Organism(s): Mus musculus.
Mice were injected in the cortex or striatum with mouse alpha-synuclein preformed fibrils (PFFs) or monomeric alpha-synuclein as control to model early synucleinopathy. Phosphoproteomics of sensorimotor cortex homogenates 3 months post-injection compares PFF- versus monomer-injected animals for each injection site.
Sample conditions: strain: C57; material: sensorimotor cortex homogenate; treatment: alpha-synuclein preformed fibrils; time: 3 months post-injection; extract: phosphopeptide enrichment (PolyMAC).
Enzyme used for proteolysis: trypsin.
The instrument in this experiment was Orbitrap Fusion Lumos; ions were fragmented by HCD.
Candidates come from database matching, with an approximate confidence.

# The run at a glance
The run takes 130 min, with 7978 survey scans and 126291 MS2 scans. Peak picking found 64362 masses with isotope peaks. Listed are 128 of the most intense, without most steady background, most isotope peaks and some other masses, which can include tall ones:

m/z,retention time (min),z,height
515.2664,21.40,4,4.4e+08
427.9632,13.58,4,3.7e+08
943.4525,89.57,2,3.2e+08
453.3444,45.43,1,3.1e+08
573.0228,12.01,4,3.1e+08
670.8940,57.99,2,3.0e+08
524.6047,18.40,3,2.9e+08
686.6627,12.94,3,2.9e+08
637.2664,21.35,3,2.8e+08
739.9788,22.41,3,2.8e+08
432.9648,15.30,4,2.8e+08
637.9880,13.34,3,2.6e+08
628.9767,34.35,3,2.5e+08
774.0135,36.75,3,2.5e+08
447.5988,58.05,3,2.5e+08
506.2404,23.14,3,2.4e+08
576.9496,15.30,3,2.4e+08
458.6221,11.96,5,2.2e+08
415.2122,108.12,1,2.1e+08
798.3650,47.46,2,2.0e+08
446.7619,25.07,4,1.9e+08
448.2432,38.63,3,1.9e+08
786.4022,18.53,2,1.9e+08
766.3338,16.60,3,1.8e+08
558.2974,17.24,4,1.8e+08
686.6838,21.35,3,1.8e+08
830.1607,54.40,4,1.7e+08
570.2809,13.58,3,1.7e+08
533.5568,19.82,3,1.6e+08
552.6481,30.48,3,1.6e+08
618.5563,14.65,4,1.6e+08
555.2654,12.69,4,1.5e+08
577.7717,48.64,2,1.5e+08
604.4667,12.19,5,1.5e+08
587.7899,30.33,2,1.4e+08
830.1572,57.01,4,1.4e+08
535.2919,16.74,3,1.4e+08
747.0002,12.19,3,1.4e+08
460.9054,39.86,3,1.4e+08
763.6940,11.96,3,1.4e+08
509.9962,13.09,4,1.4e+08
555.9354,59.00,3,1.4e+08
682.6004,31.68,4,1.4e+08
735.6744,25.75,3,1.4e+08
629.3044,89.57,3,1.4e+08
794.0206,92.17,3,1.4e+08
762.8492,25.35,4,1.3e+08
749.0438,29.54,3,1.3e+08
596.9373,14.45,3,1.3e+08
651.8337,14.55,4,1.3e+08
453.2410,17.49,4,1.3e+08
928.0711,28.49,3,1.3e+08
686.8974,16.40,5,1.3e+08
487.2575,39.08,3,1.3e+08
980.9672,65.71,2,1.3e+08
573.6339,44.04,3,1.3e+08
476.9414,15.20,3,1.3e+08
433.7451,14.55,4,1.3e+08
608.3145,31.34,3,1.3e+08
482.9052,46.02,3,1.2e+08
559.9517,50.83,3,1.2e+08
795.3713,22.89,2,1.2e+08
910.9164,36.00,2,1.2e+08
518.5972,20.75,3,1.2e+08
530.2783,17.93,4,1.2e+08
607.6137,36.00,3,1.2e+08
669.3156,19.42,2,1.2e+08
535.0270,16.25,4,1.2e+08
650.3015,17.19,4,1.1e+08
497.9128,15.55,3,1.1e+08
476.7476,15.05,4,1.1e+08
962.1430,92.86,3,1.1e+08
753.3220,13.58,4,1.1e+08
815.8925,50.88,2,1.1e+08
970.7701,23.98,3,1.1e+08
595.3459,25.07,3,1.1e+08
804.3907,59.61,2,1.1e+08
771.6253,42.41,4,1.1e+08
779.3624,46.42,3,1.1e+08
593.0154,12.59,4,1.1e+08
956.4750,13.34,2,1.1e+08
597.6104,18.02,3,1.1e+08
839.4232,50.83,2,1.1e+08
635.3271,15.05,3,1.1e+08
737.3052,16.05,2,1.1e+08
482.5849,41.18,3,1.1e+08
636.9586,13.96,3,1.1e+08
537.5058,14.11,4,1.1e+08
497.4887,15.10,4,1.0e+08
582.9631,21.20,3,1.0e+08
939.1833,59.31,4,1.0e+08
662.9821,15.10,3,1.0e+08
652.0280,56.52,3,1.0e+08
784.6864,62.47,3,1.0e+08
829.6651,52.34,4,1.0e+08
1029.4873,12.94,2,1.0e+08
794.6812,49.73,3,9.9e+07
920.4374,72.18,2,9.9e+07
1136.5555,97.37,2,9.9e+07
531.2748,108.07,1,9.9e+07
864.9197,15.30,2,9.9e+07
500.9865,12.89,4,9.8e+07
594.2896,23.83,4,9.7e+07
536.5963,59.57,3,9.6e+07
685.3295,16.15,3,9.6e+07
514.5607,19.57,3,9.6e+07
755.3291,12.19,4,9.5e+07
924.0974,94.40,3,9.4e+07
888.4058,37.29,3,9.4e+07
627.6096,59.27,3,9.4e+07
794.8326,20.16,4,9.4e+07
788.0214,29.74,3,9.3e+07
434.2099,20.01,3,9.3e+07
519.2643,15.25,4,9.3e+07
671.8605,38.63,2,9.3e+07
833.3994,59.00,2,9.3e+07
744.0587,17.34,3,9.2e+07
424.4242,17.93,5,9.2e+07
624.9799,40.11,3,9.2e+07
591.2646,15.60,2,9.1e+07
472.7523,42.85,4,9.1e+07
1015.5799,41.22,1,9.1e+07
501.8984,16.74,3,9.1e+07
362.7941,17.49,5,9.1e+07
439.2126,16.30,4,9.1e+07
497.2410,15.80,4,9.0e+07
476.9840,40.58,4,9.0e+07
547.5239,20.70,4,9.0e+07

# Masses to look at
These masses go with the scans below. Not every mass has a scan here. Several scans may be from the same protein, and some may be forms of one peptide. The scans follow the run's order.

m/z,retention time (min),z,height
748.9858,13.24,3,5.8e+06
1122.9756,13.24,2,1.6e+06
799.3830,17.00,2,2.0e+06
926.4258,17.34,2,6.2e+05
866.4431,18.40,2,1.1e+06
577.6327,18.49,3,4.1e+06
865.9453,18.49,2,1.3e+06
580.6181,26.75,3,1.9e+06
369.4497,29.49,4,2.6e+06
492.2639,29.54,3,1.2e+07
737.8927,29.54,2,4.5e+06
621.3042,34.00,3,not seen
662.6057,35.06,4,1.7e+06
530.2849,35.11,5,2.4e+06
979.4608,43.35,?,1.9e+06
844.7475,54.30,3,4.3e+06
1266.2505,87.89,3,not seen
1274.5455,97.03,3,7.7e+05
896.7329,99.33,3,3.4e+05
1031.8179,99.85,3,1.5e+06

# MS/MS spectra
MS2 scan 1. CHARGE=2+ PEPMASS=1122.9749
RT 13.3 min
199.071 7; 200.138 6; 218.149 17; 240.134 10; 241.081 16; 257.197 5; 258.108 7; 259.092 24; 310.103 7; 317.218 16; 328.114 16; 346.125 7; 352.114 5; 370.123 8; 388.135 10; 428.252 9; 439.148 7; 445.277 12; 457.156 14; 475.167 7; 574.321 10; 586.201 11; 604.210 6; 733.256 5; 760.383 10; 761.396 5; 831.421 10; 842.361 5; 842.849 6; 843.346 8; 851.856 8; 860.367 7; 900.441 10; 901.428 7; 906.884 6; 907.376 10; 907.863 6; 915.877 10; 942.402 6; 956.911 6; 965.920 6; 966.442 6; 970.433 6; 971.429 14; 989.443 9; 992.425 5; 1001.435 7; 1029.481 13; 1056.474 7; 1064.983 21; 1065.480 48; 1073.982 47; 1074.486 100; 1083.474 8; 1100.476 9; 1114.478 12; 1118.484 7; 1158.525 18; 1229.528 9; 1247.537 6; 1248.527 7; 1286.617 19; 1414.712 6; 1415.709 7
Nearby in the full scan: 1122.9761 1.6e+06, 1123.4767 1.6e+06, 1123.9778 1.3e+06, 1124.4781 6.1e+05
Best match: ESEEEEKKEES[Phospho]AGEEQVAK
Posterior probability: 99%
Lower-ranked matches: n/a
Peaks accounted for: y2 218.149, y3 317.218, y4 445.277, y5 574.321, y7 760.383, y8 831.421, b3 346.125, b4 475.167, b5 604.210, b6 733.256, b8 989.443, b9 1118.484, b10 1247.537, y2-H2O 200.138, y4-NH3 428.252, y9-H3PO4 900.441, y10-H3PO4 1029.481, y11-H3PO4 1158.525, y12-H3PO4 1286.617, y13-H3PO4 1414.712, y16-H3PO4++ 901.428, b2-H2O 199.071, b3-H2O 328.114, b4-H2O 457.156, b5-H2O 586.201, b8-H2O 971.429, b9-H2O 1100.476, b10-H2O 1229.528, b15-H3PO4++ 851.856, b16-H3PO4++ 915.877, precursor-H3PO4++ 1073.982, internal EE-H2O 241.081, internal KK 257.197, internal EQ 258.108, internal EE 259.092, internal EEE-H2O 370.123, internal EEE 388.135, precursor-H3PO4++ 13C 1074.486, y13-H3PO4 13C 1415.709

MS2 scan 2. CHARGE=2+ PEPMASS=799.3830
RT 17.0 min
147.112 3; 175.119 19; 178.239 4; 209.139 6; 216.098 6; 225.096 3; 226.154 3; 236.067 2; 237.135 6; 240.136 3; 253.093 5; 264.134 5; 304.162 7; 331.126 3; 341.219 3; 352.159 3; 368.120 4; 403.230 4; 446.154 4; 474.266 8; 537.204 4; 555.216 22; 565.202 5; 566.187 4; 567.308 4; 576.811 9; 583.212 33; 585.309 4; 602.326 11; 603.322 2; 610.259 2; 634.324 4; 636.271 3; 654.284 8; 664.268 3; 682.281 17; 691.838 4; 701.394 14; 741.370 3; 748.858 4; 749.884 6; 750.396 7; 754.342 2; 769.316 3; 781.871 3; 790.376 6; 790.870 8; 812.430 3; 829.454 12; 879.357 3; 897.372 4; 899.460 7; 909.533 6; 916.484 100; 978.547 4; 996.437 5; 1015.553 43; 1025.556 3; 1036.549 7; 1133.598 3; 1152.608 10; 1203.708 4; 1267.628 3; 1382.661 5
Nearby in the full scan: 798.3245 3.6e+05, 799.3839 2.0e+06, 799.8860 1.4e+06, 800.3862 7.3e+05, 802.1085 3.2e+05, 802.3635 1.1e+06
Best match: TNDDHVSQVQAVER
Posterior probability: 99%
Lower-ranked matches: n/a
Peaks accounted for: y1 175.119, y2 304.162, y3 403.230, y4 474.266, y5 602.326, y6 701.394, y7 829.454, y8 916.484, y9 1015.553, y10 1152.608, y10++ 576.811, y11 1267.628, y11++ 634.324, y12 1382.661, y12++ 691.838, y13++ 748.858, b2 216.098, b3 331.126, b4 446.154, b5 583.212, b6 682.281, b7 769.316, b8 897.372, b9 996.437, y7-NH3 812.430, y8-NH3 899.460, b5-H2O 565.202, b5-NH3 566.187, b6-H2O 664.268, b8-H2O 879.357, a5 555.216, a6 654.284, precursor-H2O++ 790.376, precursor-NH3++ 790.870, internal HV-CO 209.139, internal DH-CO 225.096, internal HV 237.135, internal DH 253.093, internal DHV 352.159, internal DDH 368.120

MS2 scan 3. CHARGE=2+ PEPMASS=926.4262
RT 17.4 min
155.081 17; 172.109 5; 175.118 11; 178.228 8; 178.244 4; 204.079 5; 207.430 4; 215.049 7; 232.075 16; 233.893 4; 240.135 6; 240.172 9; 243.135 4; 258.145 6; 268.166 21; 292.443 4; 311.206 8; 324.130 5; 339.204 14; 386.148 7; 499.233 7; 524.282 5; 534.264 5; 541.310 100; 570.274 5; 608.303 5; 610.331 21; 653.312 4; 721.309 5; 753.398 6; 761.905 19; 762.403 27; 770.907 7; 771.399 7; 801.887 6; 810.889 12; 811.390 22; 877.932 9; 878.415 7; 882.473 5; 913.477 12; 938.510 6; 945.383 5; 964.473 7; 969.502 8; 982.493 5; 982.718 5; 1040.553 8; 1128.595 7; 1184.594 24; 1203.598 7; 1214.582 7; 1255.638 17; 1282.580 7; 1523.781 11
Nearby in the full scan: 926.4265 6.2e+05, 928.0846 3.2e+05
Best match: AC[Carbamidomethyl]PGLAGSASGSKS[Phospho]PPATR
Posterior probability: 95%
Lower-ranked matches: n/a
Peaks accounted for: y1 175.118, y5 541.310, y13 1282.580, y17++ 810.889, b2 232.075, b4 386.148, b5 499.233, b6 570.274, y5-NH3 524.282, y6-H3PO4 610.331, y9-H3PO4 882.473, y10-H3PO4 969.502, y11-H3PO4 1040.553, y13-H3PO4 1184.594, y14-H3PO4 1255.638, y17-H3PO4++ 761.905, y17-H2O++ 801.887, a2 204.079, internal PG 155.081, internal PGL 268.166, internal PGLA 339.204, y17-H3PO4++ 13C 762.403, y17++ 13C 811.390

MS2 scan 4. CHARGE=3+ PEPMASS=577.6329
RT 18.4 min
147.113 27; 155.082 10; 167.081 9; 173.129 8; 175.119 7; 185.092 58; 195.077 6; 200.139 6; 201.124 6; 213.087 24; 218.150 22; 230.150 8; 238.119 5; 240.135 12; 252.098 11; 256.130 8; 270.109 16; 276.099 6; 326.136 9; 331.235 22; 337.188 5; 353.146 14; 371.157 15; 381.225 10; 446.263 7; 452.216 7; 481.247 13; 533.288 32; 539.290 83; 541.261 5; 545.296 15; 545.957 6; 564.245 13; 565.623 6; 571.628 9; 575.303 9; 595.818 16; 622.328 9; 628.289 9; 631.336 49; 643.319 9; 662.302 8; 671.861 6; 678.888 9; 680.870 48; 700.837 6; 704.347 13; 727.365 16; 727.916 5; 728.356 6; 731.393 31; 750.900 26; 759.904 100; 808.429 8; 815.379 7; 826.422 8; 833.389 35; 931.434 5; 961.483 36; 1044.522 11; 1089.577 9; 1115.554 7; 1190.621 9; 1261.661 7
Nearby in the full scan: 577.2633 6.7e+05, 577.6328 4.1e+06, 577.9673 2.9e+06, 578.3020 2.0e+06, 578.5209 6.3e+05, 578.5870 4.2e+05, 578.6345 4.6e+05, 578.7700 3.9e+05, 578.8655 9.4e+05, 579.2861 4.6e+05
Best match: DPGTVATKKEEEDLAK
Posterior probability: 99%
Lower-ranked matches: n/a
Peaks accounted for: y1 147.113, y2 218.150, y3 331.235, y4 446.263, y5 575.303, y6 704.347, y7 833.389, y8 961.483, y8++ 481.247, y9 1089.577, y9++ 545.296, y10 1190.621, y10++ 595.818, y11 1261.661, y11++ 631.336, y12++ 680.870, y13++ 731.393, y14++ 759.904, y15++ 808.429, y15+++ 539.290, b2 213.087, b3 270.109, b4 371.157, b6 541.261, b12++ 643.319, b13++ 700.837, y2-H2O 200.139, y2-NH3 201.124, y7-H2O 815.379, y11-H2O++ 622.328, y12-H2O++ 671.861, y14-H2O++ 750.900, b2-H2O 195.077, b3-H2O 252.098, b4-H2O 353.146, b5-H2O 452.216, a2 185.092, precursor-H2O+++ 571.628, internal PG 155.082, internal TK 230.150, internal PGT-H2O 238.119, internal PGT 256.130

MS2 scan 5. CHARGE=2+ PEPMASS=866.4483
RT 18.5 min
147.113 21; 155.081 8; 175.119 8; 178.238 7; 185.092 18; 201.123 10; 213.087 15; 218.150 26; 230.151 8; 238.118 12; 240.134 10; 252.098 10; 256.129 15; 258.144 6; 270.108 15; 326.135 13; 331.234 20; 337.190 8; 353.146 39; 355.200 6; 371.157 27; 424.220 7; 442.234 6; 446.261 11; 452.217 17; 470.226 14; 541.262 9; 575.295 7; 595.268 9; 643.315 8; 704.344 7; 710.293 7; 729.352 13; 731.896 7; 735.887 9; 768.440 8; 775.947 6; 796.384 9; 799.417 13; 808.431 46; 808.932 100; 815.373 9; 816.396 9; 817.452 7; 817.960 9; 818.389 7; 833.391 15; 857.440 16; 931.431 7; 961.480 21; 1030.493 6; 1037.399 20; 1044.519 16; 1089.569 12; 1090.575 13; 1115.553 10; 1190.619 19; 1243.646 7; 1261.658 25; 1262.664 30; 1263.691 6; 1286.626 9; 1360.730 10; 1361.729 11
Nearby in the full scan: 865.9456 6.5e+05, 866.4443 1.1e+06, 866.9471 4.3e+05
Best match: DPGTVATKKEEEDLAK via the M+1 peak
Posterior probability: 99%
Lower-ranked matches: n/a
Peaks accounted for: y1 147.113, y2 218.150, y3 331.234, y4 446.261, y5 575.295, y6 704.344, y7 833.391, y8 961.480, y9 1089.569, y10 1190.619, y11 1261.658, y12 1360.730, y15++ 808.431, b2 213.087, b3 270.108, b4 371.157, b5 470.226, b6 541.262, b12++ 643.315, y2-NH3 201.123, y7-H2O 815.373, y11-H2O 1243.646, y15-H2O++ 799.417, b3-H2O 252.098, b4-H2O 353.146, b5-H2O 452.217, a2 185.092, precursor-NH3++ 857.440, internal PG 155.081, internal TK 230.151, internal PGT-H2O 238.118, internal KE-H2O 240.134, internal PGT 256.129, internal KE 258.144, internal PGTV 355.200, y15++ 13C 808.932, y9 13C 1090.575, y11 13C 1262.664, y12 13C 1361.729

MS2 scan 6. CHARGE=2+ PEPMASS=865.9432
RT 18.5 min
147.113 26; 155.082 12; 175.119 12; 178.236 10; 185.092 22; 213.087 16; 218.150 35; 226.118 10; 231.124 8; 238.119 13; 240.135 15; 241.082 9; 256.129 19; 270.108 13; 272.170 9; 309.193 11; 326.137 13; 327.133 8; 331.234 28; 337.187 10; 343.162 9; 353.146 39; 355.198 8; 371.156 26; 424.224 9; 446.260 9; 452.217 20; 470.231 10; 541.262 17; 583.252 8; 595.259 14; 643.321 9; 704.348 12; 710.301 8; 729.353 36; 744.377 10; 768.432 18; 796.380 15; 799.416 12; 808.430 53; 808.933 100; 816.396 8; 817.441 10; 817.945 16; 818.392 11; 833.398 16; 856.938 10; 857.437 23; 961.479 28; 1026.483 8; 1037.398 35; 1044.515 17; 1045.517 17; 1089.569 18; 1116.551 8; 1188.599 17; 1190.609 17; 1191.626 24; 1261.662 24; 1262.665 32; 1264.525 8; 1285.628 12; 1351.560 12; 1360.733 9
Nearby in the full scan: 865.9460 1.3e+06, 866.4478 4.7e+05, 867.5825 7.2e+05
Same neutral mass as scan 4, in a different charge state and at about the same time. Recurring here: that scan's y2, y3, y4, y6, y8, y9, y11 and y15++.
Best match: DPGTVATKKEEEDLAK
Posterior probability: 99%
Lower-ranked matches: n/a
Peaks accounted for: y1 147.113, y2 218.150, y3 331.234, y4 446.260, y6 704.348, y8 961.479, y9 1089.569, y11 1261.662, y12 1360.733, y15++ 808.430, b2 213.087, b3 270.108, b4 371.156, b6 541.262, b12 1285.628, b12++ 643.321, b4-H2O 353.146, b5-H2O 452.217, a2 185.092, a4 343.162, precursor-H2O++ 856.938, precursor-NH3++ 857.437, internal PG 155.082, internal PGT-H2O 238.119, internal PGT 256.129, internal PGTV 355.198, y15++ 13C 808.933, y11 13C 1262.665

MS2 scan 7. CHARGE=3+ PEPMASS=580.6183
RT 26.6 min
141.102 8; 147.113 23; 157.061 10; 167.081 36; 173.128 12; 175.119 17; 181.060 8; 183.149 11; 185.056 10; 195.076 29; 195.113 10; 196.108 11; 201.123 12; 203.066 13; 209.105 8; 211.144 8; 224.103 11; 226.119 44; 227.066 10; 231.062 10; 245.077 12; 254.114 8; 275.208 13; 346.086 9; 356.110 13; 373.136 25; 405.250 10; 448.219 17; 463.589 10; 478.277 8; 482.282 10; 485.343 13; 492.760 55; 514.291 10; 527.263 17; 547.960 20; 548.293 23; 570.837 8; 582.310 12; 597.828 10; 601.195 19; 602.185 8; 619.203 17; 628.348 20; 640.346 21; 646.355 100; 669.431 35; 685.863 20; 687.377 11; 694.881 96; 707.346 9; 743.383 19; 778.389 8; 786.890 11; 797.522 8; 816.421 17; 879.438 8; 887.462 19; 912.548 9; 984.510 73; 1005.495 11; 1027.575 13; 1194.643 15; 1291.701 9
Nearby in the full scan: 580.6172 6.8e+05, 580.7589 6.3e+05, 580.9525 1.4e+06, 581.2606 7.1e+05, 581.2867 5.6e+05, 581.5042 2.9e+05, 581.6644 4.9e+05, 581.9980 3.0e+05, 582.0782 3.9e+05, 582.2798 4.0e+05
Best match: SS[Phospho]PPPPLPAEERPGTK
Posterior probability: 60%
Lower-ranked matches: S[Phospho]SPPPPLPAEERPGTK [40%]
The doubt is over which residue is modified.
Peaks accounted for (first sequence): y1 147.113, y6 687.377, y7 816.421, y8 887.462, y9 984.510, y9++ 492.760, y11 1194.643, y11++ 597.828, y12 1291.701, y12++ 646.355, y13++ 694.881, y13+++ 463.589, b2-H3PO4 157.061, b3-H3PO4 254.114, b5-H3PO4 448.219, precursor-H3PO4+++ 547.960, internal PL-CO 183.149, internal PP 195.113, internal PL 211.144, internal PPPL 405.250, precursor-H3PO4+++ 13C 548.293

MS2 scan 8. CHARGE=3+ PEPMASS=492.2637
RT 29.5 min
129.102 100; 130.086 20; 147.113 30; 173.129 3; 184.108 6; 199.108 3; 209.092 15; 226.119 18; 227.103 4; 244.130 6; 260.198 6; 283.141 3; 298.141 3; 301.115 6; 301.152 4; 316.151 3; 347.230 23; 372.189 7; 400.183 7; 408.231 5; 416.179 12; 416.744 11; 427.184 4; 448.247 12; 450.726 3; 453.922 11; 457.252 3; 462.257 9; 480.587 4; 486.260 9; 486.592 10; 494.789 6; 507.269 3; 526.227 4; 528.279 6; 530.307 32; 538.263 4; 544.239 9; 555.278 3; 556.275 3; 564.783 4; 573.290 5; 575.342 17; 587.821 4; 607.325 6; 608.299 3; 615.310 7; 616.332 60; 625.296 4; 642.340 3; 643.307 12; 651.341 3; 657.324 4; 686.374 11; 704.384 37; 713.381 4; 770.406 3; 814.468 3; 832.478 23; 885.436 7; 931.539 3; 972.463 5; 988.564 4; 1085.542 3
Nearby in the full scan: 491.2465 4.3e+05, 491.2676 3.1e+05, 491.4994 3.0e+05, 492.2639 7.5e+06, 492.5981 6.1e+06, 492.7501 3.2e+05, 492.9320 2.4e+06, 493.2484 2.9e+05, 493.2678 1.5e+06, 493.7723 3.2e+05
Best match: DKGDAGVKELDSLK
Posterior probability: 99%
Lower-ranked matches: n/a
Peaks accounted for: y1 147.113, y2 260.198, y3 347.230, y4 462.257, y5 575.342, y6 704.384, y7 832.478, y7++ 416.744, y9 988.564, y9++ 494.789, y10++ 530.307, y11++ 587.821, y12++ 616.332, y13+++ 453.922, b2 244.130, b3 301.152, b4 416.179, b6 544.239, b7 643.307, b9++ 450.726, b10++ 507.269, b11++ 564.783, b12++ 608.299, y1-H2O 129.102, y1-NH3 130.086, y6-H2O 686.374, y7-H2O 814.468, y7-NH3++ 408.231, y12-H2O++ 607.325, b2-H2O 226.119, b2-NH3 227.103, b3-H2O 283.141, b6-H2O 526.227, b7-H2O 625.296, b11-NH3++ 556.275, a7 615.310, precursor-H2O+++ 486.260, precursor-NH3+++ 486.592, internal LDS-H2O 298.141, internal GDAG 301.115, internal LDS 316.151, internal KGDA 372.189

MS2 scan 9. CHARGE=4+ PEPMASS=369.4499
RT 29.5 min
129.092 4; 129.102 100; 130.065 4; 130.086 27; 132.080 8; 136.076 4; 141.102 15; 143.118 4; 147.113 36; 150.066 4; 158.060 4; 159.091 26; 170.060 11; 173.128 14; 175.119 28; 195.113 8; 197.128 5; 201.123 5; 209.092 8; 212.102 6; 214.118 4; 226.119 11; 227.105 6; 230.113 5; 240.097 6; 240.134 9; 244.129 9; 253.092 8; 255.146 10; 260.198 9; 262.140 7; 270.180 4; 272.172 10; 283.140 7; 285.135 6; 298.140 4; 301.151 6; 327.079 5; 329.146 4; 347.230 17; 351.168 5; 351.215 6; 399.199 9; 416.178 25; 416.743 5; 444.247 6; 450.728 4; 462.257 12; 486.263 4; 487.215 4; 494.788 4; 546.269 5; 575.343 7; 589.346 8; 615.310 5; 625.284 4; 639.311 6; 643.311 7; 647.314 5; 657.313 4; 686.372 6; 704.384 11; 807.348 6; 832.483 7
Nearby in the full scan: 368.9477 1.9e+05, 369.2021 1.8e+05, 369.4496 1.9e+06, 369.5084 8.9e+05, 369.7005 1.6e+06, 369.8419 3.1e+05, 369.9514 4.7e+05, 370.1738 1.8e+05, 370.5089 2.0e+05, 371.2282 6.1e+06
The same neutral mass as scan 8, in a different charge state and at about the same time. Shared peaks include scan 8's y2, y3, y4, y5, y6, y7, y7++ and y9++.
Best match: DKGDAGVKELDSLK
Posterior probability: 99%
Lower-ranked matches: n/a
Peaks accounted for: y1 147.113, y2 260.198, y3 347.230, y4 462.257, y5 575.343, y6 704.384, y7 832.483, y7++ 416.743, y9++ 494.788, b2 244.129, b3 301.151, b4 416.178, b5 487.215, b7 643.311, b9++ 450.728, y1-H2O 129.102, y1-NH3 130.086, y4-H2O 444.247, y6-H2O 686.372, b2-H2O 226.119, b2-NH3 227.105, b3-H2O 283.140, a7 615.310

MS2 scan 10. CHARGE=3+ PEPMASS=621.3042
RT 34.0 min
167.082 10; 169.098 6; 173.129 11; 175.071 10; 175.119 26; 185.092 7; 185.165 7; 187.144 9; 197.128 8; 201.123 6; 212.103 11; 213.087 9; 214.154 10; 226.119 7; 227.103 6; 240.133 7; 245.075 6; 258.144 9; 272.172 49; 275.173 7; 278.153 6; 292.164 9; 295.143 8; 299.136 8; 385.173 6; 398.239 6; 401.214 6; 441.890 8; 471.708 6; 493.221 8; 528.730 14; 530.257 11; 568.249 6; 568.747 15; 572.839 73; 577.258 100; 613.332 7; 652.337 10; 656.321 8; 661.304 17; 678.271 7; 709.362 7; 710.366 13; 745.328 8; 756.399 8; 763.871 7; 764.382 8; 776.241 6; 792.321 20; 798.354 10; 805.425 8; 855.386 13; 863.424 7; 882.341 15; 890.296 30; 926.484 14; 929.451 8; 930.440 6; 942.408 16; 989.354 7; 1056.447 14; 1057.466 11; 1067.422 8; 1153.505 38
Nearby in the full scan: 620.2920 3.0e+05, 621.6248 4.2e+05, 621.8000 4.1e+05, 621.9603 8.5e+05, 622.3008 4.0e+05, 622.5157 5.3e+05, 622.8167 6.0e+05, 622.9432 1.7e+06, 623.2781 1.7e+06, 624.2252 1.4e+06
Best match: SLPPTTEEEAPGPPGEPR via the M+1 peak
Posterior probability: 90%
Lower-ranked matches: n/a
Peaks accounted for: y1 175.119, y2 272.172, y3 401.214, y6 652.337, y7 709.362, b2 201.123, a2 173.129, y7 13C 710.366

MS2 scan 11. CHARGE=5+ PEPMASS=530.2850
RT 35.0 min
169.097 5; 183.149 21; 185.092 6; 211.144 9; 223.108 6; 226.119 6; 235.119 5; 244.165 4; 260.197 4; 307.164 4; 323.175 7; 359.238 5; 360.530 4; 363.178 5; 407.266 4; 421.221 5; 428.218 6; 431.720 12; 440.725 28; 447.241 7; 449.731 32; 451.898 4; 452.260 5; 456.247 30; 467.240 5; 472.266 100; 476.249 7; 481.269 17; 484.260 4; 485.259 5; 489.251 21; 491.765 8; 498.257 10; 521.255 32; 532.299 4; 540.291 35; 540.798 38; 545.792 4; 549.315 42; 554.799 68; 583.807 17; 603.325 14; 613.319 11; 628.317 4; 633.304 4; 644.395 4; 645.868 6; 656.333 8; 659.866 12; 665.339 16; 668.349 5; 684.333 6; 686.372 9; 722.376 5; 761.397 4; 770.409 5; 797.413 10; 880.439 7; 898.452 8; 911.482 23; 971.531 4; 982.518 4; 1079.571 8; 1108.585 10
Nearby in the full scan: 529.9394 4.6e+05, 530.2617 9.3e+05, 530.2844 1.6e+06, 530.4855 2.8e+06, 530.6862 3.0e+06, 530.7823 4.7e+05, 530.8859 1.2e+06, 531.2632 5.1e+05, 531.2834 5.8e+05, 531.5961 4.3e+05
Best match: HPLHQPTSPLPLYSPAPQHPPAHK
Posterior probability: 99%
Lower-ranked matches: n/a
Peaks accounted for: y4 452.260, y5 549.315, y6 686.372, y8 911.482, y8++ 456.247, y9 982.518, y9++ 491.765, y10 1079.571, y10++ 540.291, y10+++ 360.530, y11++ 583.807, y12++ 665.339, y14++ 770.409, b2 235.119, b4 485.259, b5 613.319, b5++ 307.164, b8 898.452, b8++ 449.731, b9++ 498.257, b10 1108.585, b10++ 554.799, b11++ 603.325, b12++ 659.866, y7-NH3 797.413, y12-H2O++ 656.333, y14-H2O++ 761.397, b8-H2O 880.439, b8-H2O++ 440.725, b9-H2O++ 489.251, b10-H2O++ 545.792, internal PA 169.097, internal PL-CO 183.149, internal SP 185.092, internal PL 211.144, internal QP 226.119, internal HQP 363.178, internal PAPQHP 628.317, y10++ 13C 540.798

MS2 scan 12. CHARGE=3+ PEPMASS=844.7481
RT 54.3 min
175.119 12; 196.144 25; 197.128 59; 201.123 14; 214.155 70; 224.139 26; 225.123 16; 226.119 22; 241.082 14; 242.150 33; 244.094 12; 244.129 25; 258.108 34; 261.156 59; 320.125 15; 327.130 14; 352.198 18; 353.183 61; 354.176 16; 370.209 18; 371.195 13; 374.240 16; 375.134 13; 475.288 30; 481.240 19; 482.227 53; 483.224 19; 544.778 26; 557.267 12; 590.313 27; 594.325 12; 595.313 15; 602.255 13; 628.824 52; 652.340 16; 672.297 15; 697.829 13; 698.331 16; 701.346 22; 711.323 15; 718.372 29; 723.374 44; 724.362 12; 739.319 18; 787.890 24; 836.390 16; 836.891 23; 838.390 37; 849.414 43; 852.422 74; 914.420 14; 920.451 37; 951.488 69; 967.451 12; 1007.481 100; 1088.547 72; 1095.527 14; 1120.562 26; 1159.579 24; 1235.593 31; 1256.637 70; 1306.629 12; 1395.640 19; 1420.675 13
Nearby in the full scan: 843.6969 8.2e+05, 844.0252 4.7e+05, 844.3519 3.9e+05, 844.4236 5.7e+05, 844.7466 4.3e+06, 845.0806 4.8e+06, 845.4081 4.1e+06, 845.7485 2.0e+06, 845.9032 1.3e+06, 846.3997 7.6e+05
Best match: QLQELEDKQNADISAMQDTINK
Posterior probability: 99%
Lower-ranked matches: n/a
Peaks accounted for: y2 261.156, y3 374.240, y4 475.288, y5 590.313, y6 718.372, y7 849.414, y8 920.451, y9 1007.481, y10 1120.562, y11 1235.593, y12 1306.629, y13 1420.675, b2 242.150, b3 370.209, y2-NH3 244.129, y6-NH3 701.346, b2-H2O 224.139, b2-NH3 225.123, b3-H2O 352.198, b3-NH3 353.183, b4-H2O 481.240, b4-NH3 482.227, b5-H2O 594.325, b5-NH3 595.313, b6-H2O 723.374, b7-H2O 838.390, b9-NH3 1095.527, b12-NH3 1395.640, b12-H2O++ 697.829, a2 214.155, internal IS 201.123, internal QD 244.094, internal QE 258.108, internal LQE 371.195, internal MQD 375.134, b12-H2O++ 13C 698.331

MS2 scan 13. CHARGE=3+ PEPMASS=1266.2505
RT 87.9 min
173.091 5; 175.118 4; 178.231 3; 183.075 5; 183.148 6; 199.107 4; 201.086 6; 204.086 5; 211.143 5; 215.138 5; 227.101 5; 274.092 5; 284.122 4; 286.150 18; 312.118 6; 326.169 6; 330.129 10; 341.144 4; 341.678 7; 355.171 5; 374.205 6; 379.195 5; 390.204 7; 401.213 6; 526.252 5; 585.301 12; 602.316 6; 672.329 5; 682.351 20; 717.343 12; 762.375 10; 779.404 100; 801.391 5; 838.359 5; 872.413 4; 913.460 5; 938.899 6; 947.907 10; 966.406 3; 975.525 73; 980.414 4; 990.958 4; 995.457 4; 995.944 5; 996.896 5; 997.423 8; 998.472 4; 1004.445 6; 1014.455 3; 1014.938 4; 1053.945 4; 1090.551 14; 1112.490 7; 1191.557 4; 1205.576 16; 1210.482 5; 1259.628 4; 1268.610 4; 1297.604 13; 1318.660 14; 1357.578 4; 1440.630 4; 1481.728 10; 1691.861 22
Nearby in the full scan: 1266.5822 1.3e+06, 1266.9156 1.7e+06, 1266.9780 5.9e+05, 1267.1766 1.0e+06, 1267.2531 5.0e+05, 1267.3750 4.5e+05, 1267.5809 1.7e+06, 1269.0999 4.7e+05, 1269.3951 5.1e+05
Best match: RES[Phospho]KEQQEDSSATSFSDLPLYLDDPVPPPSPER
Posterior probability: 98%
Lower-ranked matches: n/a
Peaks accounted for: y1 175.118, y3 401.213, y5 585.301, y6 682.351, y6++ 341.678, y7 779.404, y7++ 390.204, y9 975.525, y10 1090.551, y11 1205.576, y12 1318.660, y13 1481.728, y15 1691.861, b2 286.150, b7 966.406, b9 1210.482, b17++ 996.896, y7-NH3 762.375, b3-H3PO4 355.171, b9-H3PO4 1112.490, b12-H3PO4 1357.578, b17-H3PO4++ 947.907, b18-H3PO4++ 1004.445, internal AT 173.091, internal LP-CO 183.148, internal PE-CO 199.107, internal LP 211.143, internal PE 227.101, internal DLP 326.169, internal PLY 374.205, internal PPPS 379.195, internal PLYLD 602.316, internal PLYLDD 717.343

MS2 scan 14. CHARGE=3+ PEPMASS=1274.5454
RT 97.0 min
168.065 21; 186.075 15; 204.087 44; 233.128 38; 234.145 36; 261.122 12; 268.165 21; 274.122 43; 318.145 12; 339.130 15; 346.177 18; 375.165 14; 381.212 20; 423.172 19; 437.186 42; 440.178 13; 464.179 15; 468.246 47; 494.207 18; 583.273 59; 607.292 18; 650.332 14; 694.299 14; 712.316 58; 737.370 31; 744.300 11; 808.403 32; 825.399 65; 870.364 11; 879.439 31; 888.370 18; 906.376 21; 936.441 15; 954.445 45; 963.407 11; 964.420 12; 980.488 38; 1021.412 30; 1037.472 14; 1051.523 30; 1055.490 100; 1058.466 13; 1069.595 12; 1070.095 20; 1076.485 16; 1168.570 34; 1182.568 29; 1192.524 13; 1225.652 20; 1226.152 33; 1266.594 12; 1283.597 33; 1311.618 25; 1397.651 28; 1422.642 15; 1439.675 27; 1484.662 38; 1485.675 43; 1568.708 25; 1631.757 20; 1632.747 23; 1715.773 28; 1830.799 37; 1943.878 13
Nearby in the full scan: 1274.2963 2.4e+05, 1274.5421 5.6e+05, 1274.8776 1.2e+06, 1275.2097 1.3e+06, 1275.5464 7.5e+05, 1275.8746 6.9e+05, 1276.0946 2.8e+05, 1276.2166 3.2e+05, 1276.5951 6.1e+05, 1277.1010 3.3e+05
Best match: GLPYGGSC[Carbamidomethyl]GGGIDGGGSSVTTS[Phospho]GEFSNDITELEDSFSK
Posterior probability: 25%
Lower-ranked matches: GLPYGGSC[Carbamidomethyl]GGGIDGGGSSVTT[Phospho]SGEFSNDITELEDSFSK [15%]; GLPYGGSC[Carbamidomethyl]GGGIDGGGSS[Phospho]VTTSGEFSNDITELEDSFSK [15%]; GLPYGGSC[Carbamidomethyl]GGGIDGGGS[Phospho]SVTTSGEFSNDITELEDSFSK [15%]
The doubt is over which residue is modified.
Peaks accounted for (first sequence): y2 234.145, y3 381.212, y4 468.246, y5 583.273, y6 712.316, y7 825.399, y8 954.445, y9 1055.490, y10 1168.570, y11 1283.597, y12 1397.651, y13 1484.662, y14 1631.757, b3 268.165, b10 906.376, b11 963.407, b12 1076.485, y6-H2O 694.299, y8-H2O 936.441, y9-H2O 1037.472, b10-H2O 888.370, b12-H2O 1058.466, internal PY-CO 233.128, internal PY 261.122, internal PYG 318.145, internal PYGG 375.165, internal FSND 464.179, y13 13C 1485.675, y14 13C 1632.747

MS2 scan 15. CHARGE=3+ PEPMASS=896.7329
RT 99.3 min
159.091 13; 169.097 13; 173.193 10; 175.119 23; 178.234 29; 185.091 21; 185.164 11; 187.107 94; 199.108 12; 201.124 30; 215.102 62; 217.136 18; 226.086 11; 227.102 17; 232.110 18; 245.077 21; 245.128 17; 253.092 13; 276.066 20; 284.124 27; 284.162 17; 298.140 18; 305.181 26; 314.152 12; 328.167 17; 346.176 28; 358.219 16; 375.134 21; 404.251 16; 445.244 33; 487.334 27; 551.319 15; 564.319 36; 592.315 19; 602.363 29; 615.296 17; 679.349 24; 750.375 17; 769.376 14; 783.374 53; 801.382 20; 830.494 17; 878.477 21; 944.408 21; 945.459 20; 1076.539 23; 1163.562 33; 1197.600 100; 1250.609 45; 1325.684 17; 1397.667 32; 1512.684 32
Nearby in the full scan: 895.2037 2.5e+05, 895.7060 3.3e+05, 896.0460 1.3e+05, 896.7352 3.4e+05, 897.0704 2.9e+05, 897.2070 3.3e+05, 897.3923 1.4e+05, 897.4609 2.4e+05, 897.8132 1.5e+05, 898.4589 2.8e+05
Best match: DVLDC[Carbamidomethyl]VVDEMDFSSMDLDDALRK
Posterior probability: 90%
Lower-ranked matches: n/a
Peaks accounted for: y4 487.334, y5 602.363, y9 1076.539, y10 1163.562, y11 1250.609, y12 1397.667, y13 1512.684, y16++ 944.408, b2 215.102, b7 801.382, b7-H2O 783.374, a2 187.107, internal DC[Carbamidomethyl]V 375.134

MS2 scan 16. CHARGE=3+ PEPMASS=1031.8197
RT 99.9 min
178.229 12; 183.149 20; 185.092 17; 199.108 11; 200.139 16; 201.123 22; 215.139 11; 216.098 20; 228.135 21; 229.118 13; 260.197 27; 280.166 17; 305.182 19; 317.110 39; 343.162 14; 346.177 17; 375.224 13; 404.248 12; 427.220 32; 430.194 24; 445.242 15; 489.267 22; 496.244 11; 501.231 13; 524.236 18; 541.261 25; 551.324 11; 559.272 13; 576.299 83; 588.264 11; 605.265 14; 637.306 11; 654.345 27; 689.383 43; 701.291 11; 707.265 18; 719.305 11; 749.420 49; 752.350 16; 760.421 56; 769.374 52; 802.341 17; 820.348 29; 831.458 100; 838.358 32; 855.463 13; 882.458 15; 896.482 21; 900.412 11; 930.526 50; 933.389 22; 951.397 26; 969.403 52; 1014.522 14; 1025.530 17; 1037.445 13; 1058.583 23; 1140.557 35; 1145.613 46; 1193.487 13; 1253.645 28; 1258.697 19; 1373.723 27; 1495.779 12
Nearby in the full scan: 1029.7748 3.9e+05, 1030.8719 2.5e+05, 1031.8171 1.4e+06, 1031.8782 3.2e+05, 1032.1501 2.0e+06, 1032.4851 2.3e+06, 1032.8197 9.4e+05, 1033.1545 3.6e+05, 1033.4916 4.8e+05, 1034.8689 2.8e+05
Best match: S[Phospho]YSSSSGSLMPSLENLDLSQVAAISNDLK
Posterior probability: 30%
Lower-ranked matches: SYSS[Phospho]SSGSLMPSLENLDLSQVAAISNDLK [15%]; SYS[Phospho]SSSGSLMPSLENLDLSQVAAISNDLK [15%]; SYSSS[Phospho]SGSLMPSLENLDLSQVAAISNDLK [15%]
The doubt is over which residue is modified.
Peaks accounted for (first sequence): y2 260.197, y3 375.224, y4 489.267, y5 576.299, y6 689.383, y7 760.421, y8 831.458, y9 930.526, y10 1058.583, y11 1145.613, y12 1258.697, y13 1373.723, y5-NH3 559.272, b9-H3PO4 838.358, b10-H3PO4 969.403, internal SND 317.110, internal NLD 343.162, internal PSLE 427.220, internal ISND 430.194, internal PSLEN 541.261, internal PSLENL 654.345

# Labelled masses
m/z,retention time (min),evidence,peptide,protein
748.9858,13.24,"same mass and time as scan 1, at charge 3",ESEEEEKKEES[Phospho]AGEEQVAK,Nefl
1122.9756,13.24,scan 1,ESEEEEKKEES[Phospho]AGEEQVAK,Nefl
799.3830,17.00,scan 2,TNDDHVSQVQAVER,Iqsec2
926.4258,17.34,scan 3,AC[Carbamidomethyl]PGLAGSASGSKS[Phospho]PPATR,Cic
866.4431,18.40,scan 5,DPGTVATKKEEEDLAK via the M+1 peak,Stam
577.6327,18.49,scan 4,DPGTVATKKEEEDLAK,Stam
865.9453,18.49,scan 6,DPGTVATKKEEEDLAK,Stam
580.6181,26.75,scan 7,SS[Phospho]PPPPLPAEERPGTK (site uncertain),Cic
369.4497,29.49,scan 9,DKGDAGVKELDSLK,Bdh1
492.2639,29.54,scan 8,DKGDAGVKELDSLK,Bdh1
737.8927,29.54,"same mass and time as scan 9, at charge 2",DKGDAGVKELDSLK,Bdh1
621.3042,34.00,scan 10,SLPPTTEEEAPGPPGEPR via the M+1 peak,Cic
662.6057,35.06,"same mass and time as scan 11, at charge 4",HPLHQPTSPLPLYSPAPQHPPAHK,Iqsec2
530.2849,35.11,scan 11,HPLHQPTSPLPLYSPAPQHPPAHK,Iqsec2
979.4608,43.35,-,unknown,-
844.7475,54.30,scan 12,QLQELEDKQNADISAMQDTINK,Nefl
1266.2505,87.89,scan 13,RES[Phospho]KEQQEDSSATSFSDLPLYLDDPVPPPSPER,Iqsec2
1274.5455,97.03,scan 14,GLPYGGSC[Carbamidomethyl]GGGIDGGGSSVTTS[Phospho]GEFSNDITELEDSFSK (only a guess),"Iqsec2, if the peptide is right"
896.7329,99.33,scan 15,DVLDC[Carbamidomethyl]VVDEMDFSSMDLDDALRK,Iqsec2
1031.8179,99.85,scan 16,S[Phospho]YSSSSGSLMPSLENLDLSQVAAISNDLK (only a guess),"Nefl, if the peptide is right"

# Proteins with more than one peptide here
- Scans 1 and 12: 2 peptides of Neurofilament light polypeptide (Nefl, P08551). These scans cover residues 333-354 and 522-540 of its 543 residues. Scan 16 may belong here too.
- Scans 2, 11, 13 and 15: 4 peptides of IQ motif and SEC7 domain-containing protein 2 (Iqsec2, Q5DU25). These scans cover residues 489-521, 807-829, 933-946 and 1349-1372 of its 1478 residues. Scan 14 may belong here too.
- Scans 3, 7 and 10: 3 peptides of Protein capicua homolog (Cic, Q924A2). These scans cover residues 7-25, 1029-1046 and 2147-2162 of its 2510 residues.